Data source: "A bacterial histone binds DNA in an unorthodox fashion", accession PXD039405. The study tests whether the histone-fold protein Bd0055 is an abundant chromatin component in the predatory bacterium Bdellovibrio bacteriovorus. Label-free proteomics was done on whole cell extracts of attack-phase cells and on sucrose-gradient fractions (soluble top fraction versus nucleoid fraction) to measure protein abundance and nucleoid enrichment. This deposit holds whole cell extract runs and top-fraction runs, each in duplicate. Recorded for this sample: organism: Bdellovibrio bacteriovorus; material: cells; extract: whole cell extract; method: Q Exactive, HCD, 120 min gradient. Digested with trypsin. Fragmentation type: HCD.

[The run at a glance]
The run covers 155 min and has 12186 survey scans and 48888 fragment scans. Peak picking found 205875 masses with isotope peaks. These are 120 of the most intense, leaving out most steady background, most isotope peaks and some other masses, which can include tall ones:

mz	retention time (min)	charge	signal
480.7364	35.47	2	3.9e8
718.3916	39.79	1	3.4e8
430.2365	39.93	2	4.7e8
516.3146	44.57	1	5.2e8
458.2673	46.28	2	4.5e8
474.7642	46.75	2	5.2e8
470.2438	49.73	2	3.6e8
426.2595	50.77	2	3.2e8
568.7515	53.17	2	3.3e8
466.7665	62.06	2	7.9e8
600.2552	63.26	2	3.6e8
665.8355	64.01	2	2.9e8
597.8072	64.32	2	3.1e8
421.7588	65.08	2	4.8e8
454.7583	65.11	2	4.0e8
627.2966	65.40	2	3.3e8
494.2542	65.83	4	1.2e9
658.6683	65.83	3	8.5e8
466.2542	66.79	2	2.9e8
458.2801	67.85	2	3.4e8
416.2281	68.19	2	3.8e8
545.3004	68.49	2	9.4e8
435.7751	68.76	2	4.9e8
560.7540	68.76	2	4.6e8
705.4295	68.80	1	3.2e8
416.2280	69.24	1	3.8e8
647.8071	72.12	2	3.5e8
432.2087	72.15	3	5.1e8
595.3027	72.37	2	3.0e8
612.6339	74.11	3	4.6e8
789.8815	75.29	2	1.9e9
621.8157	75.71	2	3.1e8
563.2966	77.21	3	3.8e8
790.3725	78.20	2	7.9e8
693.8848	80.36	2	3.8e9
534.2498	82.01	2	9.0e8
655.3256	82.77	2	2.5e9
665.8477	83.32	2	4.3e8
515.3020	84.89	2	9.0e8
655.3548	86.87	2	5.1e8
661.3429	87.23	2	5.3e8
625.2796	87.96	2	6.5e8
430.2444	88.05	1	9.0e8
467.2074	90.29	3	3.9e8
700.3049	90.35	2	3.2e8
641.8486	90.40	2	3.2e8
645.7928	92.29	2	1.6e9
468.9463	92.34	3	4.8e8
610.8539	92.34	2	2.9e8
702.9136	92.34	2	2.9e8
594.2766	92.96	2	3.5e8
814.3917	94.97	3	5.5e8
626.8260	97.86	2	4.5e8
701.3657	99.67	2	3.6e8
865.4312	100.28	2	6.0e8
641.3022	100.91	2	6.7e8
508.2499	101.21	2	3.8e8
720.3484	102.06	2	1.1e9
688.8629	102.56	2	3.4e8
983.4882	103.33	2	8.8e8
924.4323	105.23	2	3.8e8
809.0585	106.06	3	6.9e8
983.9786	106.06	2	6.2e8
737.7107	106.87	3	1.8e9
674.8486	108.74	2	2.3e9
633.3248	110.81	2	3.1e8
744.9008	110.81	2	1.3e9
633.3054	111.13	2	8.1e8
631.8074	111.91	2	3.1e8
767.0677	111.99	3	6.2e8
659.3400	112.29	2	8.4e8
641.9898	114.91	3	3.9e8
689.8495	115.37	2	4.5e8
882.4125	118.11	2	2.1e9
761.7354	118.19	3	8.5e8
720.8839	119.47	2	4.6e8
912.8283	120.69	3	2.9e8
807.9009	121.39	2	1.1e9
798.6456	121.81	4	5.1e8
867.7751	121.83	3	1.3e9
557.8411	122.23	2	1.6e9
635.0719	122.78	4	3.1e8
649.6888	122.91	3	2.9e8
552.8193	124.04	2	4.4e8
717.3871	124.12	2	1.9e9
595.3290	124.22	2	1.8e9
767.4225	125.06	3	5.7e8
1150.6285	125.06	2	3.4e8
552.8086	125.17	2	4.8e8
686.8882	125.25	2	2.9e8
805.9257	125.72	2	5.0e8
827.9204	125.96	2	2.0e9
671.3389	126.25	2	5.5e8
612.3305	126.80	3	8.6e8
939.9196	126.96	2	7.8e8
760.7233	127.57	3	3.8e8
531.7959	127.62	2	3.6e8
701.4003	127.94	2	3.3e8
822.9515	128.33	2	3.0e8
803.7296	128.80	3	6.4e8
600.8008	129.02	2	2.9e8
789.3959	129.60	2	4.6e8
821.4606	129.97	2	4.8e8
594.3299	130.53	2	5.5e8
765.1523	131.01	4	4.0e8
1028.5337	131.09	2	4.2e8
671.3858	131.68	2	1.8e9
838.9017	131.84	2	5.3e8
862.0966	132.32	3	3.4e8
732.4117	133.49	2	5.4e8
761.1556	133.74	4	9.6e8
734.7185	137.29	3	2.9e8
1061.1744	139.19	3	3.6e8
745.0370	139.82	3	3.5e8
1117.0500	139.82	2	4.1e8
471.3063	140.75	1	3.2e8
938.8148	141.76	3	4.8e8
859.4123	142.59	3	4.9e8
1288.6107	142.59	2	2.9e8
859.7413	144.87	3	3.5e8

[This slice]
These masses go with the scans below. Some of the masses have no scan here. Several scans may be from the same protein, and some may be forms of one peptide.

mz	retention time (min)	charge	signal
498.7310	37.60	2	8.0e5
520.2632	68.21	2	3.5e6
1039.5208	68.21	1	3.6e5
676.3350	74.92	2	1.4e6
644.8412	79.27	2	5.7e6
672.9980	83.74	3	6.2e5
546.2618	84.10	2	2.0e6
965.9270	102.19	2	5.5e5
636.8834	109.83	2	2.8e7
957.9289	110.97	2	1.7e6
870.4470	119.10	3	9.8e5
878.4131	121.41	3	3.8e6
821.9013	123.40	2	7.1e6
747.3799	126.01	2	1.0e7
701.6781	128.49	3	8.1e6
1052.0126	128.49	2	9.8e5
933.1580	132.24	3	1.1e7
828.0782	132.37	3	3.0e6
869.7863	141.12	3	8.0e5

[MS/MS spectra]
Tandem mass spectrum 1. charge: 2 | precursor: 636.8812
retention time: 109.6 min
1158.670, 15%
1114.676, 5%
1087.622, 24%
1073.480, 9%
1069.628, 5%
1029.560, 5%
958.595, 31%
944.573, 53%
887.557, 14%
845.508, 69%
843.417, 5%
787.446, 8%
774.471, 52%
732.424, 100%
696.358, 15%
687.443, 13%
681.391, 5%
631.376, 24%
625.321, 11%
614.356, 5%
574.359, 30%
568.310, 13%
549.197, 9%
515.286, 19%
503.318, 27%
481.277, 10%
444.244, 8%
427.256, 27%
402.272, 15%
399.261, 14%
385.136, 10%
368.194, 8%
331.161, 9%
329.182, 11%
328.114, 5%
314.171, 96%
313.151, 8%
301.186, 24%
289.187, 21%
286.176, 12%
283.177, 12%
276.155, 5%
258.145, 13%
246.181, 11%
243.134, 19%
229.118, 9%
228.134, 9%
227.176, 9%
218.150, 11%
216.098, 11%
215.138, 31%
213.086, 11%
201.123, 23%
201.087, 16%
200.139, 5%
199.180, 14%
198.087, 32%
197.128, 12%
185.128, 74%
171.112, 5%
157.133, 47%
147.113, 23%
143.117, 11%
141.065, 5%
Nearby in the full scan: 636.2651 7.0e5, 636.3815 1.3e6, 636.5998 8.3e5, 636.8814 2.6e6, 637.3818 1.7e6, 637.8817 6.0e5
Putative IDs:
1) GTGLGLSISAGIVK, 0.98
Protein: histidine kinase (Bd1657, Q6MMH4)
Explained peaks:
y1+ 147.113
y2+ 246.181
y6+ 574.359
y7+ 687.443
y8+ 774.471
y9+ 887.557
y10+ 944.573
y12+ 1114.676
b3+ 216.098
b4+ 329.182
y4-NH3+ 399.261
b2-H2O+ 141.065
b3-H2O+ 198.087
b5-H2O+ 368.194
b6-H2O+ 481.277
b7-H2O+ 568.310
b8-H2O+ 681.391
a4+ 301.186
internal GLG 228.134
internal GLS 258.145
Probably mixed in: LAELITQTLAAK/2 at m/z 636.38, with b2+ 185.128, y2+ 218.150, y3+ 289.187, b3+ 314.171, y4+ 402.272, b4+ 427.256, y5+ 503.318, y6+ 631.376, y7+ 732.424, y8+ 845.508, y9+ 958.595, y11+ 1158.670

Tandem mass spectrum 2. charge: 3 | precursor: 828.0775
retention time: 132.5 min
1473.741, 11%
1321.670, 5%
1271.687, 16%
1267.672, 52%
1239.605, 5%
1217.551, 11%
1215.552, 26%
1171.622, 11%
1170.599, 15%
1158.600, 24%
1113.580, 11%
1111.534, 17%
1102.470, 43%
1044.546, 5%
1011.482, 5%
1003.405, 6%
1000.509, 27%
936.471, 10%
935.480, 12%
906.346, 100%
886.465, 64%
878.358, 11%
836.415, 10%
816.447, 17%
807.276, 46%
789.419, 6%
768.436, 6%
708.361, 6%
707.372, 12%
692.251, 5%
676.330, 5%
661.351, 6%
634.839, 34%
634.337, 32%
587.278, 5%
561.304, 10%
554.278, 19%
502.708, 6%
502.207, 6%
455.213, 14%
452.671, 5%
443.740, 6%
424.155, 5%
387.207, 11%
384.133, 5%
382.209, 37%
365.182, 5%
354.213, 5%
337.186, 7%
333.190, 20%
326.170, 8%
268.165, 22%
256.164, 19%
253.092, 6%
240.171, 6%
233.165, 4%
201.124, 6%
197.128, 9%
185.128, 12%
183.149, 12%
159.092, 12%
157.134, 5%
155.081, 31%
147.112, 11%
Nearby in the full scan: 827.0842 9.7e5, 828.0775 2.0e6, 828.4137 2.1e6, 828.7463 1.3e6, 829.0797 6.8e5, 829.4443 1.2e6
Putative IDs:
1) MYEMHDVPVLPGLNPLDEVWK, 0.99
Protein: histidine kinase (Bd1657, Q6MMH4)
Explained peaks:
y1+ 147.112
y2+ 333.190
y4+ 561.304
y5+ 676.330
y6+ 789.419
y7+ 886.465
y7++ 443.740
y8+ 1000.509
y9+ 1113.580
y10+ 1170.599
y11+ 1267.672
y11++ 634.337
b3+ 424.155
b5+ 692.251
b6+ 807.276
b7+ 906.346
b8+ 1003.405
b8++ 502.207
b9+ 1102.470
b10+ 1215.552
a7+ 878.358
internal PG 155.081
internal VP 197.128
internal HD 253.092
internal LPG 268.165
internal PLD 326.170
internal PGLN 382.209
internal MHD 384.133
internal PLDE 455.213
internal PLDEV 554.278
W immonium 159.092
b8++ isotope 502.708
y11++ isotope 634.839

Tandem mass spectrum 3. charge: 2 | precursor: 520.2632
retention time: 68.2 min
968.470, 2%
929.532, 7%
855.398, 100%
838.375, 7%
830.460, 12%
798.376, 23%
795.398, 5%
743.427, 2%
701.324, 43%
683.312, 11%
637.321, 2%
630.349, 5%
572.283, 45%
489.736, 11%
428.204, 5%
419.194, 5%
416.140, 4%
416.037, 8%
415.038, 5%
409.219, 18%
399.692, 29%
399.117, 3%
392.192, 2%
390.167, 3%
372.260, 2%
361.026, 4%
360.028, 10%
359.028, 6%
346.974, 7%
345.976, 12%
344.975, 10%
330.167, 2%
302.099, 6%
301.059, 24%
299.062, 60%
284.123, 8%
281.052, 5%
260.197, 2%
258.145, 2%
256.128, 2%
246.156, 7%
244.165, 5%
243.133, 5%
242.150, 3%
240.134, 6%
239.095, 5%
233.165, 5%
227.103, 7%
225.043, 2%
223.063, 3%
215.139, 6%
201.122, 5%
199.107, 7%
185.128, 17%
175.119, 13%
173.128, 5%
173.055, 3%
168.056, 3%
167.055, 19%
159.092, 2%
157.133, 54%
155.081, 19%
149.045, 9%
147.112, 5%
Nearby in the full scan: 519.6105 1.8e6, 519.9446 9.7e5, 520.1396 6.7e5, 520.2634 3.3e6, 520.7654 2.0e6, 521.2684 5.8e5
Putative IDs:
1) ALGPEYYAR, 0.99
Protein: histidine kinase (Bd1657, Q6MMH4)
Explained peaks:
y1+ 175.119
y2+ 246.156
y3+ 409.219
y4+ 572.283
y5+ 701.324
y6+ 798.376
y6++ 399.692
y7+ 855.398
y7++ 428.204
b2+ 185.128
b3+ 242.150
y3-NH3+ 392.192
y5-H2O+ 683.312
y7-NH3+ 838.375
y7-H2O++ 419.194
a2+ 157.133
internal GP 155.081
internal PE-CO 199.107
internal PE 227.103
internal GPE 284.123
internal PEY 390.167

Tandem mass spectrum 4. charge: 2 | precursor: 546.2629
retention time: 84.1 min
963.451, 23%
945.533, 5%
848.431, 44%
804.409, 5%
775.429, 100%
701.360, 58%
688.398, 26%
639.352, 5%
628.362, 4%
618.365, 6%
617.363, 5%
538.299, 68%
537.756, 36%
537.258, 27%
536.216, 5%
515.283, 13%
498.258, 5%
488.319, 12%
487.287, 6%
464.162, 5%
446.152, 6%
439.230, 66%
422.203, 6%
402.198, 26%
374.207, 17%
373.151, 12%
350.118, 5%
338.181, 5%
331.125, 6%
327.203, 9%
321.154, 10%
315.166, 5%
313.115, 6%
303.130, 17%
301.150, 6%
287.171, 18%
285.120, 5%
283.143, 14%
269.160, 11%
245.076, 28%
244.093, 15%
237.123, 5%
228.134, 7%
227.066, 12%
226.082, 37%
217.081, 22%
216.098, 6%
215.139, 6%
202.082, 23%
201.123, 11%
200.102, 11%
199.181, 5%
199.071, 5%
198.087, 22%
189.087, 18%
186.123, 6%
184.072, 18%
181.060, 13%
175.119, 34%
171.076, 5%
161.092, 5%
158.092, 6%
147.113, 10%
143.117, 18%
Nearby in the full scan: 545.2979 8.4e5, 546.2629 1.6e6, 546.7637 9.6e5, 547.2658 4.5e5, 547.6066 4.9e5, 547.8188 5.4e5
Putative IDs:
1) QDFYVTYR, 0.99
Protein: histidine kinase (Bd1657, Q6MMH4)
Explained peaks:
y1+ 175.119
y2+ 338.181
y3+ 439.230
y4+ 538.299
y5+ 701.360
y6+ 848.431
y7+ 963.451
b2+ 244.093
y1-NH3+ 158.092
y2-NH3+ 321.154
y3-NH3+ 422.203
b2-H2O+ 226.082
b2-NH3+ 227.066
b3-H2O+ 373.151
b4-H2O+ 536.216
a2+ 216.098
precursor-H2O++ 537.258
internal VT 201.123
precursor-H2O++ isotope 537.756

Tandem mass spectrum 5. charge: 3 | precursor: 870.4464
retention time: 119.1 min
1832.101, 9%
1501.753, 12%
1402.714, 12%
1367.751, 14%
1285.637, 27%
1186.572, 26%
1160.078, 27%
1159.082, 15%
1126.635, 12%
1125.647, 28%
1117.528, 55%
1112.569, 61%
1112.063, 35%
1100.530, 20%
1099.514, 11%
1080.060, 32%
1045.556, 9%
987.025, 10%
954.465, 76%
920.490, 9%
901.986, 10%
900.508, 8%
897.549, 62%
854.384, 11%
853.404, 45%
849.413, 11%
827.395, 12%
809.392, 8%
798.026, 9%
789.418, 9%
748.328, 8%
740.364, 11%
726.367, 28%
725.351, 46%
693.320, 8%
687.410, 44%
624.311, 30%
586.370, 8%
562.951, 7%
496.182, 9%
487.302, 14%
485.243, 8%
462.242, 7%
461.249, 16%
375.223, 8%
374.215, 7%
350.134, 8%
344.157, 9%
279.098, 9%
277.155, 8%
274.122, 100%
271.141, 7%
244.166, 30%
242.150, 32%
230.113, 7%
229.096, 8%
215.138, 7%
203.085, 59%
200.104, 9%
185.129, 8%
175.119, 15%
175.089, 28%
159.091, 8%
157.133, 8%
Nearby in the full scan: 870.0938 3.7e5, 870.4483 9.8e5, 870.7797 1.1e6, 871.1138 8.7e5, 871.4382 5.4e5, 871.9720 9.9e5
Putative IDs:
1) MAALGEM(ox)SGGIAHEINNPLTVIQAR, 0.99
Protein: histidine kinase (Bd1657, Q6MMH4)
Explained peaks:
y1+ 175.119
y3+ 374.215
y4+ 487.302
y5+ 586.370
y6+ 687.410
y8+ 897.549
y10+ 1125.647
y12+ 1367.751
y17++ 901.986
y21++ 1112.063
b2+ 203.085
b3+ 274.122
y21-CH4SO++ 1080.060
y22-NH3++ 1160.078
a2+ 175.089
internal ALG 242.150
y21++ isotope 1112.569

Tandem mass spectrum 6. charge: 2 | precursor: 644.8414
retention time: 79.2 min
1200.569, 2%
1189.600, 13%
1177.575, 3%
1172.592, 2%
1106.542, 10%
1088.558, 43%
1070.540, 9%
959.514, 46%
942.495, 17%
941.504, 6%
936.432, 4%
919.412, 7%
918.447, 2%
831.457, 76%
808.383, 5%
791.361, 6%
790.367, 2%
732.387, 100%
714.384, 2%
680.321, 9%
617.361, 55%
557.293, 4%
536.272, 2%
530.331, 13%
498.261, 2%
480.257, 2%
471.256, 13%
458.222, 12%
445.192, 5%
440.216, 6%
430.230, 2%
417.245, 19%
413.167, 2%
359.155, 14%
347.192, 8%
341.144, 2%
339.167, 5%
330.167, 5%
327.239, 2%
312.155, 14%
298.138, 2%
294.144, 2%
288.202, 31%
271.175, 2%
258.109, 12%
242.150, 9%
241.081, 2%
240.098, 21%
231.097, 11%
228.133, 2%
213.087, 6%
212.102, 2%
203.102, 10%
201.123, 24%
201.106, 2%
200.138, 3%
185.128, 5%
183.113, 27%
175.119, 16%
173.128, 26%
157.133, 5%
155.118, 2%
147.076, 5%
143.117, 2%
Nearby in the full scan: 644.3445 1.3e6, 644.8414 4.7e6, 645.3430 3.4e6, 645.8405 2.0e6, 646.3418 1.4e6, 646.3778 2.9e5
Putative IDs:
1) VTEQVDSIEIR, 0.99
Protein: histidine kinase (Bd1657, Q6MMH4)
Explained peaks:
y1+ 175.119
y2+ 288.202
y3+ 417.245
y4+ 530.331
y5+ 617.361
y6+ 732.387
y7+ 831.457
y8+ 959.514
y8++ 480.257
y9+ 1088.558
y10+ 1189.600
b2+ 201.123
b3+ 330.167
b4+ 458.222
b5+ 557.293
y2-NH3+ 271.175
y6-H2O+ 714.384
y8-H2O+ 941.504
y8-NH3+ 942.495
y8-H2O++ 471.256
y9-H2O+ 1070.540
y9-NH3++ 536.272
b2-H2O+ 183.113
b3-H2O+ 312.155
b4-H2O+ 440.216
a2+ 173.128
a4+ 430.230
internal QV-CO 200.138
internal TE-CO 203.102
internal TE-H2O 213.087
internal QV 228.133
internal TE 231.097
internal EQ-H2O 240.098
internal EQ 258.109
internal TEQ-H2O 341.144
internal TEQ 359.155
internal DSIE 445.192

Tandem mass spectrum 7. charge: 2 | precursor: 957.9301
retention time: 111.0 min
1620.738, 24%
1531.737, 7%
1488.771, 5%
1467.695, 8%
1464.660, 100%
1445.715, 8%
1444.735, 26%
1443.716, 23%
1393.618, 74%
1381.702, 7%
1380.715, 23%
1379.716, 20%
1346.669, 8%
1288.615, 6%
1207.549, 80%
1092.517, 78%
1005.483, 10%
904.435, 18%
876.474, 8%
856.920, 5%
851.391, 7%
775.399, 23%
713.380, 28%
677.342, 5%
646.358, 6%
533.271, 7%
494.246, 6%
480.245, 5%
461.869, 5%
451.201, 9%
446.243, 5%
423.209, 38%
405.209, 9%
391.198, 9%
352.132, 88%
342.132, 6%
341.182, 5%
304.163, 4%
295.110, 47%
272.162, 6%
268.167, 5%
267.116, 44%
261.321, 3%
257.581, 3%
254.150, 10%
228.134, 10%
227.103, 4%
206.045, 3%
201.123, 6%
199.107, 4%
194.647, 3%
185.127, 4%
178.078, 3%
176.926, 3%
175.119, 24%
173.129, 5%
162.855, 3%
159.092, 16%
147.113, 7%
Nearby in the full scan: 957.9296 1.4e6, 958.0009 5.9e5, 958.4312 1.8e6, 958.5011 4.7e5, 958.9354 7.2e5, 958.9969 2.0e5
Putative IDs:
1) MYGVAWDSTEEIQTER, 0.99
Protein: histidine kinase (Bd1657, Q6MMH4)
Explained peaks:
y1+ 175.119
y2+ 304.163
y3+ 405.209
y4+ 533.271
y5+ 646.358
y6+ 775.399
y7+ 904.435
y8+ 1005.483
y9+ 1092.517
y10+ 1207.549
y11+ 1393.618
y12+ 1464.660
y14+ 1620.738
b2+ 295.110
b3+ 352.132
b4+ 451.201
y8-H2O++ 494.246
a2+ 267.116
a4+ 423.209
internal GVA 228.134
internal YGVA 391.198
W immonium 159.092

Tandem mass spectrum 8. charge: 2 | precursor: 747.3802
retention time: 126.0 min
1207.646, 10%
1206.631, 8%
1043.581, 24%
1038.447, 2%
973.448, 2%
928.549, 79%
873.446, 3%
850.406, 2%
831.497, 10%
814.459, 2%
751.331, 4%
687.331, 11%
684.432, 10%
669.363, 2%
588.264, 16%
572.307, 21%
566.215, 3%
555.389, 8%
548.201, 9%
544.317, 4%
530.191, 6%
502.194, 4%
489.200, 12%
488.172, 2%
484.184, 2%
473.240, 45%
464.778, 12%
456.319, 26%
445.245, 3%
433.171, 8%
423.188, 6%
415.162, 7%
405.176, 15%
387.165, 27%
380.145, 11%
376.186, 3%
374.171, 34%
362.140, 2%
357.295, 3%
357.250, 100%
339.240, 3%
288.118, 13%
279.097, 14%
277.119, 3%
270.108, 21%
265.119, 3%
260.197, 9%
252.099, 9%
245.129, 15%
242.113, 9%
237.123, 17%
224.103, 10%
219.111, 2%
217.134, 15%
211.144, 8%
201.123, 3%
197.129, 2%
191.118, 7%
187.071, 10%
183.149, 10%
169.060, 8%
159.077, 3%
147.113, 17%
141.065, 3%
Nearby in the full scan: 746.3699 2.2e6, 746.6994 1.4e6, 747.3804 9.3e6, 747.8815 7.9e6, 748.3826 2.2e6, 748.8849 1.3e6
Putative IDs:
1) EGTYDPFEVVPLK, 0.99
Protein: histidine kinase (Bd1657, Q6MMH4)
Explained peaks:
y1+ 147.113
y2+ 260.197
y3+ 357.250
y4+ 456.319
y5+ 555.389
y6+ 684.432
y7+ 831.497
y8+ 928.549
y8++ 464.778
y9+ 1043.581
y10+ 1206.631
b2+ 187.071
b3+ 288.118
b5+ 566.215
b9+ 1038.447
y3-H2O+ 339.240
y7-NH3+ 814.459
b2-H2O+ 169.060
b3-H2O+ 270.108
b4-H2O+ 433.171
b5-H2O+ 548.201
a2+ 159.077
internal PL-CO 183.149
internal VP 197.129
internal PL 211.144
internal PF-CO 217.134
internal TY-CO 237.123
internal PF 245.129
internal TY 265.119
internal FE 277.119
internal YD 279.097
internal PFE 374.171
internal FEV 376.186
internal TYD 380.145
internal PFEV 473.240
internal DPFE 489.200
internal PFEVV 572.307
internal PFEVVP 669.363

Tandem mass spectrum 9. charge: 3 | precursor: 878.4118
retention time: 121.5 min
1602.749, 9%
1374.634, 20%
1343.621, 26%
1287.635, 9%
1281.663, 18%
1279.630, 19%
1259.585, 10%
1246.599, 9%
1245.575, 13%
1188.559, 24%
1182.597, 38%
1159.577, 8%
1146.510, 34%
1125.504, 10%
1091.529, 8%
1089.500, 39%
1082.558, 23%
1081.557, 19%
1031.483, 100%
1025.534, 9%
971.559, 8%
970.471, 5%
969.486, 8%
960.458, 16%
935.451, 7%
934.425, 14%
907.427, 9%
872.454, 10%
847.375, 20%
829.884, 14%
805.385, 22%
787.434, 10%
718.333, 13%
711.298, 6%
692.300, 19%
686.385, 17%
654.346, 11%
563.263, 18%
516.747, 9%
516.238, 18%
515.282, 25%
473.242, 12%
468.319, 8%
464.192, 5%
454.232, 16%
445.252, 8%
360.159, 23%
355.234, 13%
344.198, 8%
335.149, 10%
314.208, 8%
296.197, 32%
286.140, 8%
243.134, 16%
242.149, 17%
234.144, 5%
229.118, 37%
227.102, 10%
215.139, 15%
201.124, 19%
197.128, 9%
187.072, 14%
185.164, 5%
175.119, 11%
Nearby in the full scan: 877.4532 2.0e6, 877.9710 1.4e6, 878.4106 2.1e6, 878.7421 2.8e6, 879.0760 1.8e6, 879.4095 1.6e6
Putative IDs:
1) FYNHGVEIEVGEIDPELEVEC(cam)R, 0.99
Protein: histidine kinase (Bd1657, Q6MMH4)
Explained peaks:
y1+ 175.119
y2+ 335.149
y3+ 464.192
y4+ 563.263
y5+ 692.300
y6+ 805.385
y7+ 934.425
y8+ 1031.483
y8++ 516.238
y9+ 1146.510
y10+ 1259.585
b6+ 718.333
b7+ 847.375
b8+ 960.458
b9+ 1089.500
b10+ 1188.559
b11+ 1245.575
b12+ 1374.634
b14+ 1602.749
internal GE 187.072
internal VE-CO 201.124
internal EI-CO 215.139
internal PE 227.102
internal VE 229.118
internal EI 243.134
internal GVE 286.140
Probably mixed in: GALLLVSDNPM(ox)IPDGVK/2 at m/z 877.97, with b3+ 242.149, b4+ 355.234, b5+ 468.319, y5+ 515.282, y8+ 872.454

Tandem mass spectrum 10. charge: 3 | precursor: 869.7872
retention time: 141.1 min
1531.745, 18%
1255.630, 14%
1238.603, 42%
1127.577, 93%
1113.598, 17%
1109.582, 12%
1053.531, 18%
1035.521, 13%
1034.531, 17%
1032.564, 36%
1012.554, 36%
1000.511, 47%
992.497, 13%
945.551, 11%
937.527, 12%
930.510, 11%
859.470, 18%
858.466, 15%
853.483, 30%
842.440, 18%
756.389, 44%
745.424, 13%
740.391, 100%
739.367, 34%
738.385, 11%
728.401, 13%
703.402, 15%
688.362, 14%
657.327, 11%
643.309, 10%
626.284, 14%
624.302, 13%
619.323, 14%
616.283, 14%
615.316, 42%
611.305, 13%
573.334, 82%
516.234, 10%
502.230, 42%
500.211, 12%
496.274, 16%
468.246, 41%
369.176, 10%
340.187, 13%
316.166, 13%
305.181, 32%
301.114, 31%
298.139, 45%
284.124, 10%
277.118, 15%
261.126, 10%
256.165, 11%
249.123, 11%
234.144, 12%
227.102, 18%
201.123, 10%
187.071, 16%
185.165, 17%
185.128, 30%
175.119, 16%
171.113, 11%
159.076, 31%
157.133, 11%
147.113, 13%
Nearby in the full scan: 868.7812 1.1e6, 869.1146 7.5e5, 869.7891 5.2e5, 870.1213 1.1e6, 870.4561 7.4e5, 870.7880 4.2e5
Putative IDs:
1) VIDSGNGIPEAIAEQIM(ox)LPFFTTK, 0.90
Protein: histidine kinase (Bd1657, Q6MMH4)
Explained peaks:
y1+ 147.113
y4+ 496.274
y6+ 740.391
y7+ 853.483
y8+ 1000.511
y9+ 1113.598
b7+ 643.309
b8+ 756.389
b11+ 1053.531
b7-NH3+ 626.284
b8-H2O+ 738.385
b8-NH3+ 739.367
b11-H2O+ 1035.521
a2+ 185.165
internal PEA 298.139
internal IPE 340.187
internal PEAIAE 611.305
Probably mixed in: ALALDPEIIFYDDPTAGLDPITSR/3 at m/z 868.45, with y1+ 175.119, b2+ 185.128, b3+ 256.165, y5+ 573.334, y6+ 688.362, y8+ 858.466

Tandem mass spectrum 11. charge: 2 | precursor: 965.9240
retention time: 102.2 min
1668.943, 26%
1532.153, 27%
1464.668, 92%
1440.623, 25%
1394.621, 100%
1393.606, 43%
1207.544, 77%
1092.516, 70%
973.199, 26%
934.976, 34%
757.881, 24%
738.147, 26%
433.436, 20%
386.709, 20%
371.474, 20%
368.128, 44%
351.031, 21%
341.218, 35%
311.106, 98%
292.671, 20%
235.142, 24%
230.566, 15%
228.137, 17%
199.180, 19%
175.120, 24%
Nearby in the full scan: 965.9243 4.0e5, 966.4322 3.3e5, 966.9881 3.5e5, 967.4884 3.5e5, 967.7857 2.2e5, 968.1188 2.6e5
Against scan 7, the neutral mass is about 15.99 Da heavier. The peaks in common include scan 7's y1+, y9+, y10+ and y12+. Shifted by that mass: scan 7's b2+ to 311.106, b3+ to 368.128.
Putative IDs:
1) M(ox)YGVAWDSTEEIQTER, 0.90
Protein: histidine kinase (Bd1657, Q6MMH4)
Explained peaks:
y1+ 175.120
y9+ 1092.516
y10+ 1207.544
y12+ 1464.668
b2+ 311.106
b3+ 368.128

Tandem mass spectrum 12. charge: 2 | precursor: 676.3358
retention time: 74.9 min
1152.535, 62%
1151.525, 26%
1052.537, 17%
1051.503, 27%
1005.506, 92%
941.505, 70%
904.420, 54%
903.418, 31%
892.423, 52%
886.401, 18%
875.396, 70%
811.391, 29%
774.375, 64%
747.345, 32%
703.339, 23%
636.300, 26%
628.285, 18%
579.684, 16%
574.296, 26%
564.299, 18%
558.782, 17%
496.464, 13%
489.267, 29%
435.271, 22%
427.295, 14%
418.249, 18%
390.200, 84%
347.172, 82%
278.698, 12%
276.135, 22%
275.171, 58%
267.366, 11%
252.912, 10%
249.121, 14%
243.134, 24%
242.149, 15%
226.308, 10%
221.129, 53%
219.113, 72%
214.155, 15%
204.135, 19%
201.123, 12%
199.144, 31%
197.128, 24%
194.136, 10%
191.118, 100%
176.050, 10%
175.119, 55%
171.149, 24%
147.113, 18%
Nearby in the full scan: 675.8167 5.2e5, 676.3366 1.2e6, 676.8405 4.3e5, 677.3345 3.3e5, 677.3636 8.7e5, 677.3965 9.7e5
Putative IDs:
1) AFQLQQM(ox)VDAGK, 0.99
Protein: histidine kinase (Bd1657, Q6MMH4)
Explained peaks:
y1+ 147.113
y2+ 204.135
y3+ 275.171
y4+ 390.200
y5+ 489.267
y6+ 636.300
y8+ 892.423
y9+ 1005.506
b2+ 219.113
b3+ 347.172
y8-NH3+ 875.396
y9-CH4SO+ 941.505
a2+ 191.118
internal QL-CO 214.155
internal QL 242.149
internal FQ 276.135

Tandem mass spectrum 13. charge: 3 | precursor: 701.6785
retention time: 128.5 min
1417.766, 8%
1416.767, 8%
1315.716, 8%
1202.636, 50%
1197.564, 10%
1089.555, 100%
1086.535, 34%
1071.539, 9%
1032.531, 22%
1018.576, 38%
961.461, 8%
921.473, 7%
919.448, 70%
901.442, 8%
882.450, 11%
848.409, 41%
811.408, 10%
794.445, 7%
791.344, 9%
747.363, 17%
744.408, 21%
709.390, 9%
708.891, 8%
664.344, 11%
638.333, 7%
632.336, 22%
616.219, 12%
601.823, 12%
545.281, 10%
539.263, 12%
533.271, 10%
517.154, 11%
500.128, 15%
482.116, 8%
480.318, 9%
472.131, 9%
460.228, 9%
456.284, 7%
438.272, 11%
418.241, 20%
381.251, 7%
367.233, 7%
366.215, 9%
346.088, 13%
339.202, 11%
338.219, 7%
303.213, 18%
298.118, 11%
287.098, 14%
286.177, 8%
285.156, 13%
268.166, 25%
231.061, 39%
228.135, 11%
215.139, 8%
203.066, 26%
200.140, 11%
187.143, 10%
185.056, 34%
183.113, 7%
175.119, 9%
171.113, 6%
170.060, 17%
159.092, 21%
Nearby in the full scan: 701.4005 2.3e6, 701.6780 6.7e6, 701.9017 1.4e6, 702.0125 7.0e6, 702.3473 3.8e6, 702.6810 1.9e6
Putative IDs:
1) DDDGNVATILGIATDVDDRK, 0.99
Protein: histidine kinase (Bd1657, Q6MMH4)
Explained peaks:
y2+ 303.213
y3+ 418.241
y4+ 533.271
y5+ 632.336
y6+ 747.363
y7+ 848.409
y8+ 919.448
y8++ 460.228
y9+ 1032.531
y10+ 1089.555
y10++ 545.281
y11+ 1202.636
y11++ 601.823
y12+ 1315.716
y13+ 1416.767
y13++ 708.891
y14++ 744.408
b2+ 231.061
b3+ 346.088
b5+ 517.154
b6+ 616.219
y8-H2O+ 901.442
y10-H2O+ 1071.539
b5-NH3+ 500.128
a2+ 203.066
internal VA 171.113
internal TI-CO 187.143
internal TI 215.139
internal ATI-H2O 268.166
internal NVA 285.156
internal ATI 286.177
internal DGN 287.098
y13++ isotope 709.390
y13+ isotope 1417.766

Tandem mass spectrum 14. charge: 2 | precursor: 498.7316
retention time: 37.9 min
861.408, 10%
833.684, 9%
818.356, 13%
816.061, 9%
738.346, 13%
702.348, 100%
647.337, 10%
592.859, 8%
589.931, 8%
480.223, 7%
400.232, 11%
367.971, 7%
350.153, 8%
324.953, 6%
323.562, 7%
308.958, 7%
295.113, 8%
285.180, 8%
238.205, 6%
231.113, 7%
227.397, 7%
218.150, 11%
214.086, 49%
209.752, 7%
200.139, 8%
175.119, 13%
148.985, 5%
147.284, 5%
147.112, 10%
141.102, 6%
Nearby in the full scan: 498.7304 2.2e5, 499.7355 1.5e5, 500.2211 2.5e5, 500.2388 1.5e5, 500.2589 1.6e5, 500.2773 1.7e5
Putative IDs:
1) FM(ox)SNTGAPR, 0.90
Protein: histidine kinase (Bd1657, Q6MMH4)
Explained peaks:
y1+ 175.119
y4+ 400.232
y7+ 702.348
b2+ 295.113
b2-CH4SO+ 231.113

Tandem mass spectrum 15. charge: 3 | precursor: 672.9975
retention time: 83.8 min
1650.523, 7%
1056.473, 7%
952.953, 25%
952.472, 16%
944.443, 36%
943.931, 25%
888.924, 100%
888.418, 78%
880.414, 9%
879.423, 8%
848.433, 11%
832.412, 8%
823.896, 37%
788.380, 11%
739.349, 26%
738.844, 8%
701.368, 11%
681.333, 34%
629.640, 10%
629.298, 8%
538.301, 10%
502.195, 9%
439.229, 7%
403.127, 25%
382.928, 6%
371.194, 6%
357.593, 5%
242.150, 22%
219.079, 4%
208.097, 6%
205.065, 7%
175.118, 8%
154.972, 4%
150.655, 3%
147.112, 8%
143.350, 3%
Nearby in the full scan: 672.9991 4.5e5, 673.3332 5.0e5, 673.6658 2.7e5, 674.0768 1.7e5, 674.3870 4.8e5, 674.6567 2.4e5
Against scan 4, the neutral mass is about 925.46 Da heavier. The peaks in common include scan 4's y1+, y3+, y4+, y5+ and y6+.
Putative IDs:
1) IQEAVDNRQDFYVTYR, 0.99
Protein: histidine kinase (Bd1657, Q6MMH4)
Explained peaks:
y1+ 175.118
y3+ 439.229
y4+ 538.301
y5+ 701.368
y6+ 848.433
y10++ 681.333
y11++ 738.844
y12++ 788.380
y13++ 823.896
y14++ 888.418
b2+ 242.150
b3+ 371.194
y14-H2O++ 879.423
y15-NH3++ 943.931
y14++ isotope 888.924

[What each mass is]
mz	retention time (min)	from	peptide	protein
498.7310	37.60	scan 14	FM(ox)SNTGAPR	histidine kinase (Q6MMH4)
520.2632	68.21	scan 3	ALGPEYYAR	histidine kinase (Q6MMH4)
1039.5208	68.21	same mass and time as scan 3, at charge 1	ALGPEYYAR	histidine kinase (Q6MMH4)
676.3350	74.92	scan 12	AFQLQQM(ox)VDAGK	histidine kinase (Q6MMH4)
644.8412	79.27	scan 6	VTEQVDSIEIR	histidine kinase (Q6MMH4)
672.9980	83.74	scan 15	IQEAVDNRQDFYVTYR	histidine kinase (Q6MMH4)
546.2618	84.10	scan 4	QDFYVTYR	histidine kinase (Q6MMH4)
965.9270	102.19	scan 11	M(ox)YGVAWDSTEEIQTER	histidine kinase (Q6MMH4)
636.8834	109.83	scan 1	GTGLGLSISAGIVK	histidine kinase (Q6MMH4)
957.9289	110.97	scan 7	MYGVAWDSTEEIQTER	histidine kinase (Q6MMH4)
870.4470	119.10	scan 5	MAALGEM(ox)SGGIAHEINNPLTVIQAR	histidine kinase (Q6MMH4)
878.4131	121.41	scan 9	FYNHGVEIEVGEIDPELEVEC(cam)R	histidine kinase (Q6MMH4)
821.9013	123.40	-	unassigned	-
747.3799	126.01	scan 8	EGTYDPFEVVPLK	histidine kinase (Q6MMH4)
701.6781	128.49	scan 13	DDDGNVATILGIATDVDDRK	histidine kinase (Q6MMH4)
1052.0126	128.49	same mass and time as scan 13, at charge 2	DDDGNVATILGIATDVDDRK	histidine kinase (Q6MMH4)
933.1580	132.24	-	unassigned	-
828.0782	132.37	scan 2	MYEMHDVPVLPGLNPLDEVWK	histidine kinase (Q6MMH4)
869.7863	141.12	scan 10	VIDSGNGIPEAIAEQIM(ox)LPFFTTK	histidine kinase (Q6MMH4)

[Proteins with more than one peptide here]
- Scans 1, 2, 3, 4, 5, 6, 7, 8, 9, 10, 11, 12, 13, 14 and 15: 14 peptides of histidine kinase (Bd1657, Q6MMH4). These scans cover residues 54-62, 114-133, 173-193, 207-222, 239-263, 278-314, 347-359, 373-394, 425-459 and 464-477 of its 509 residues.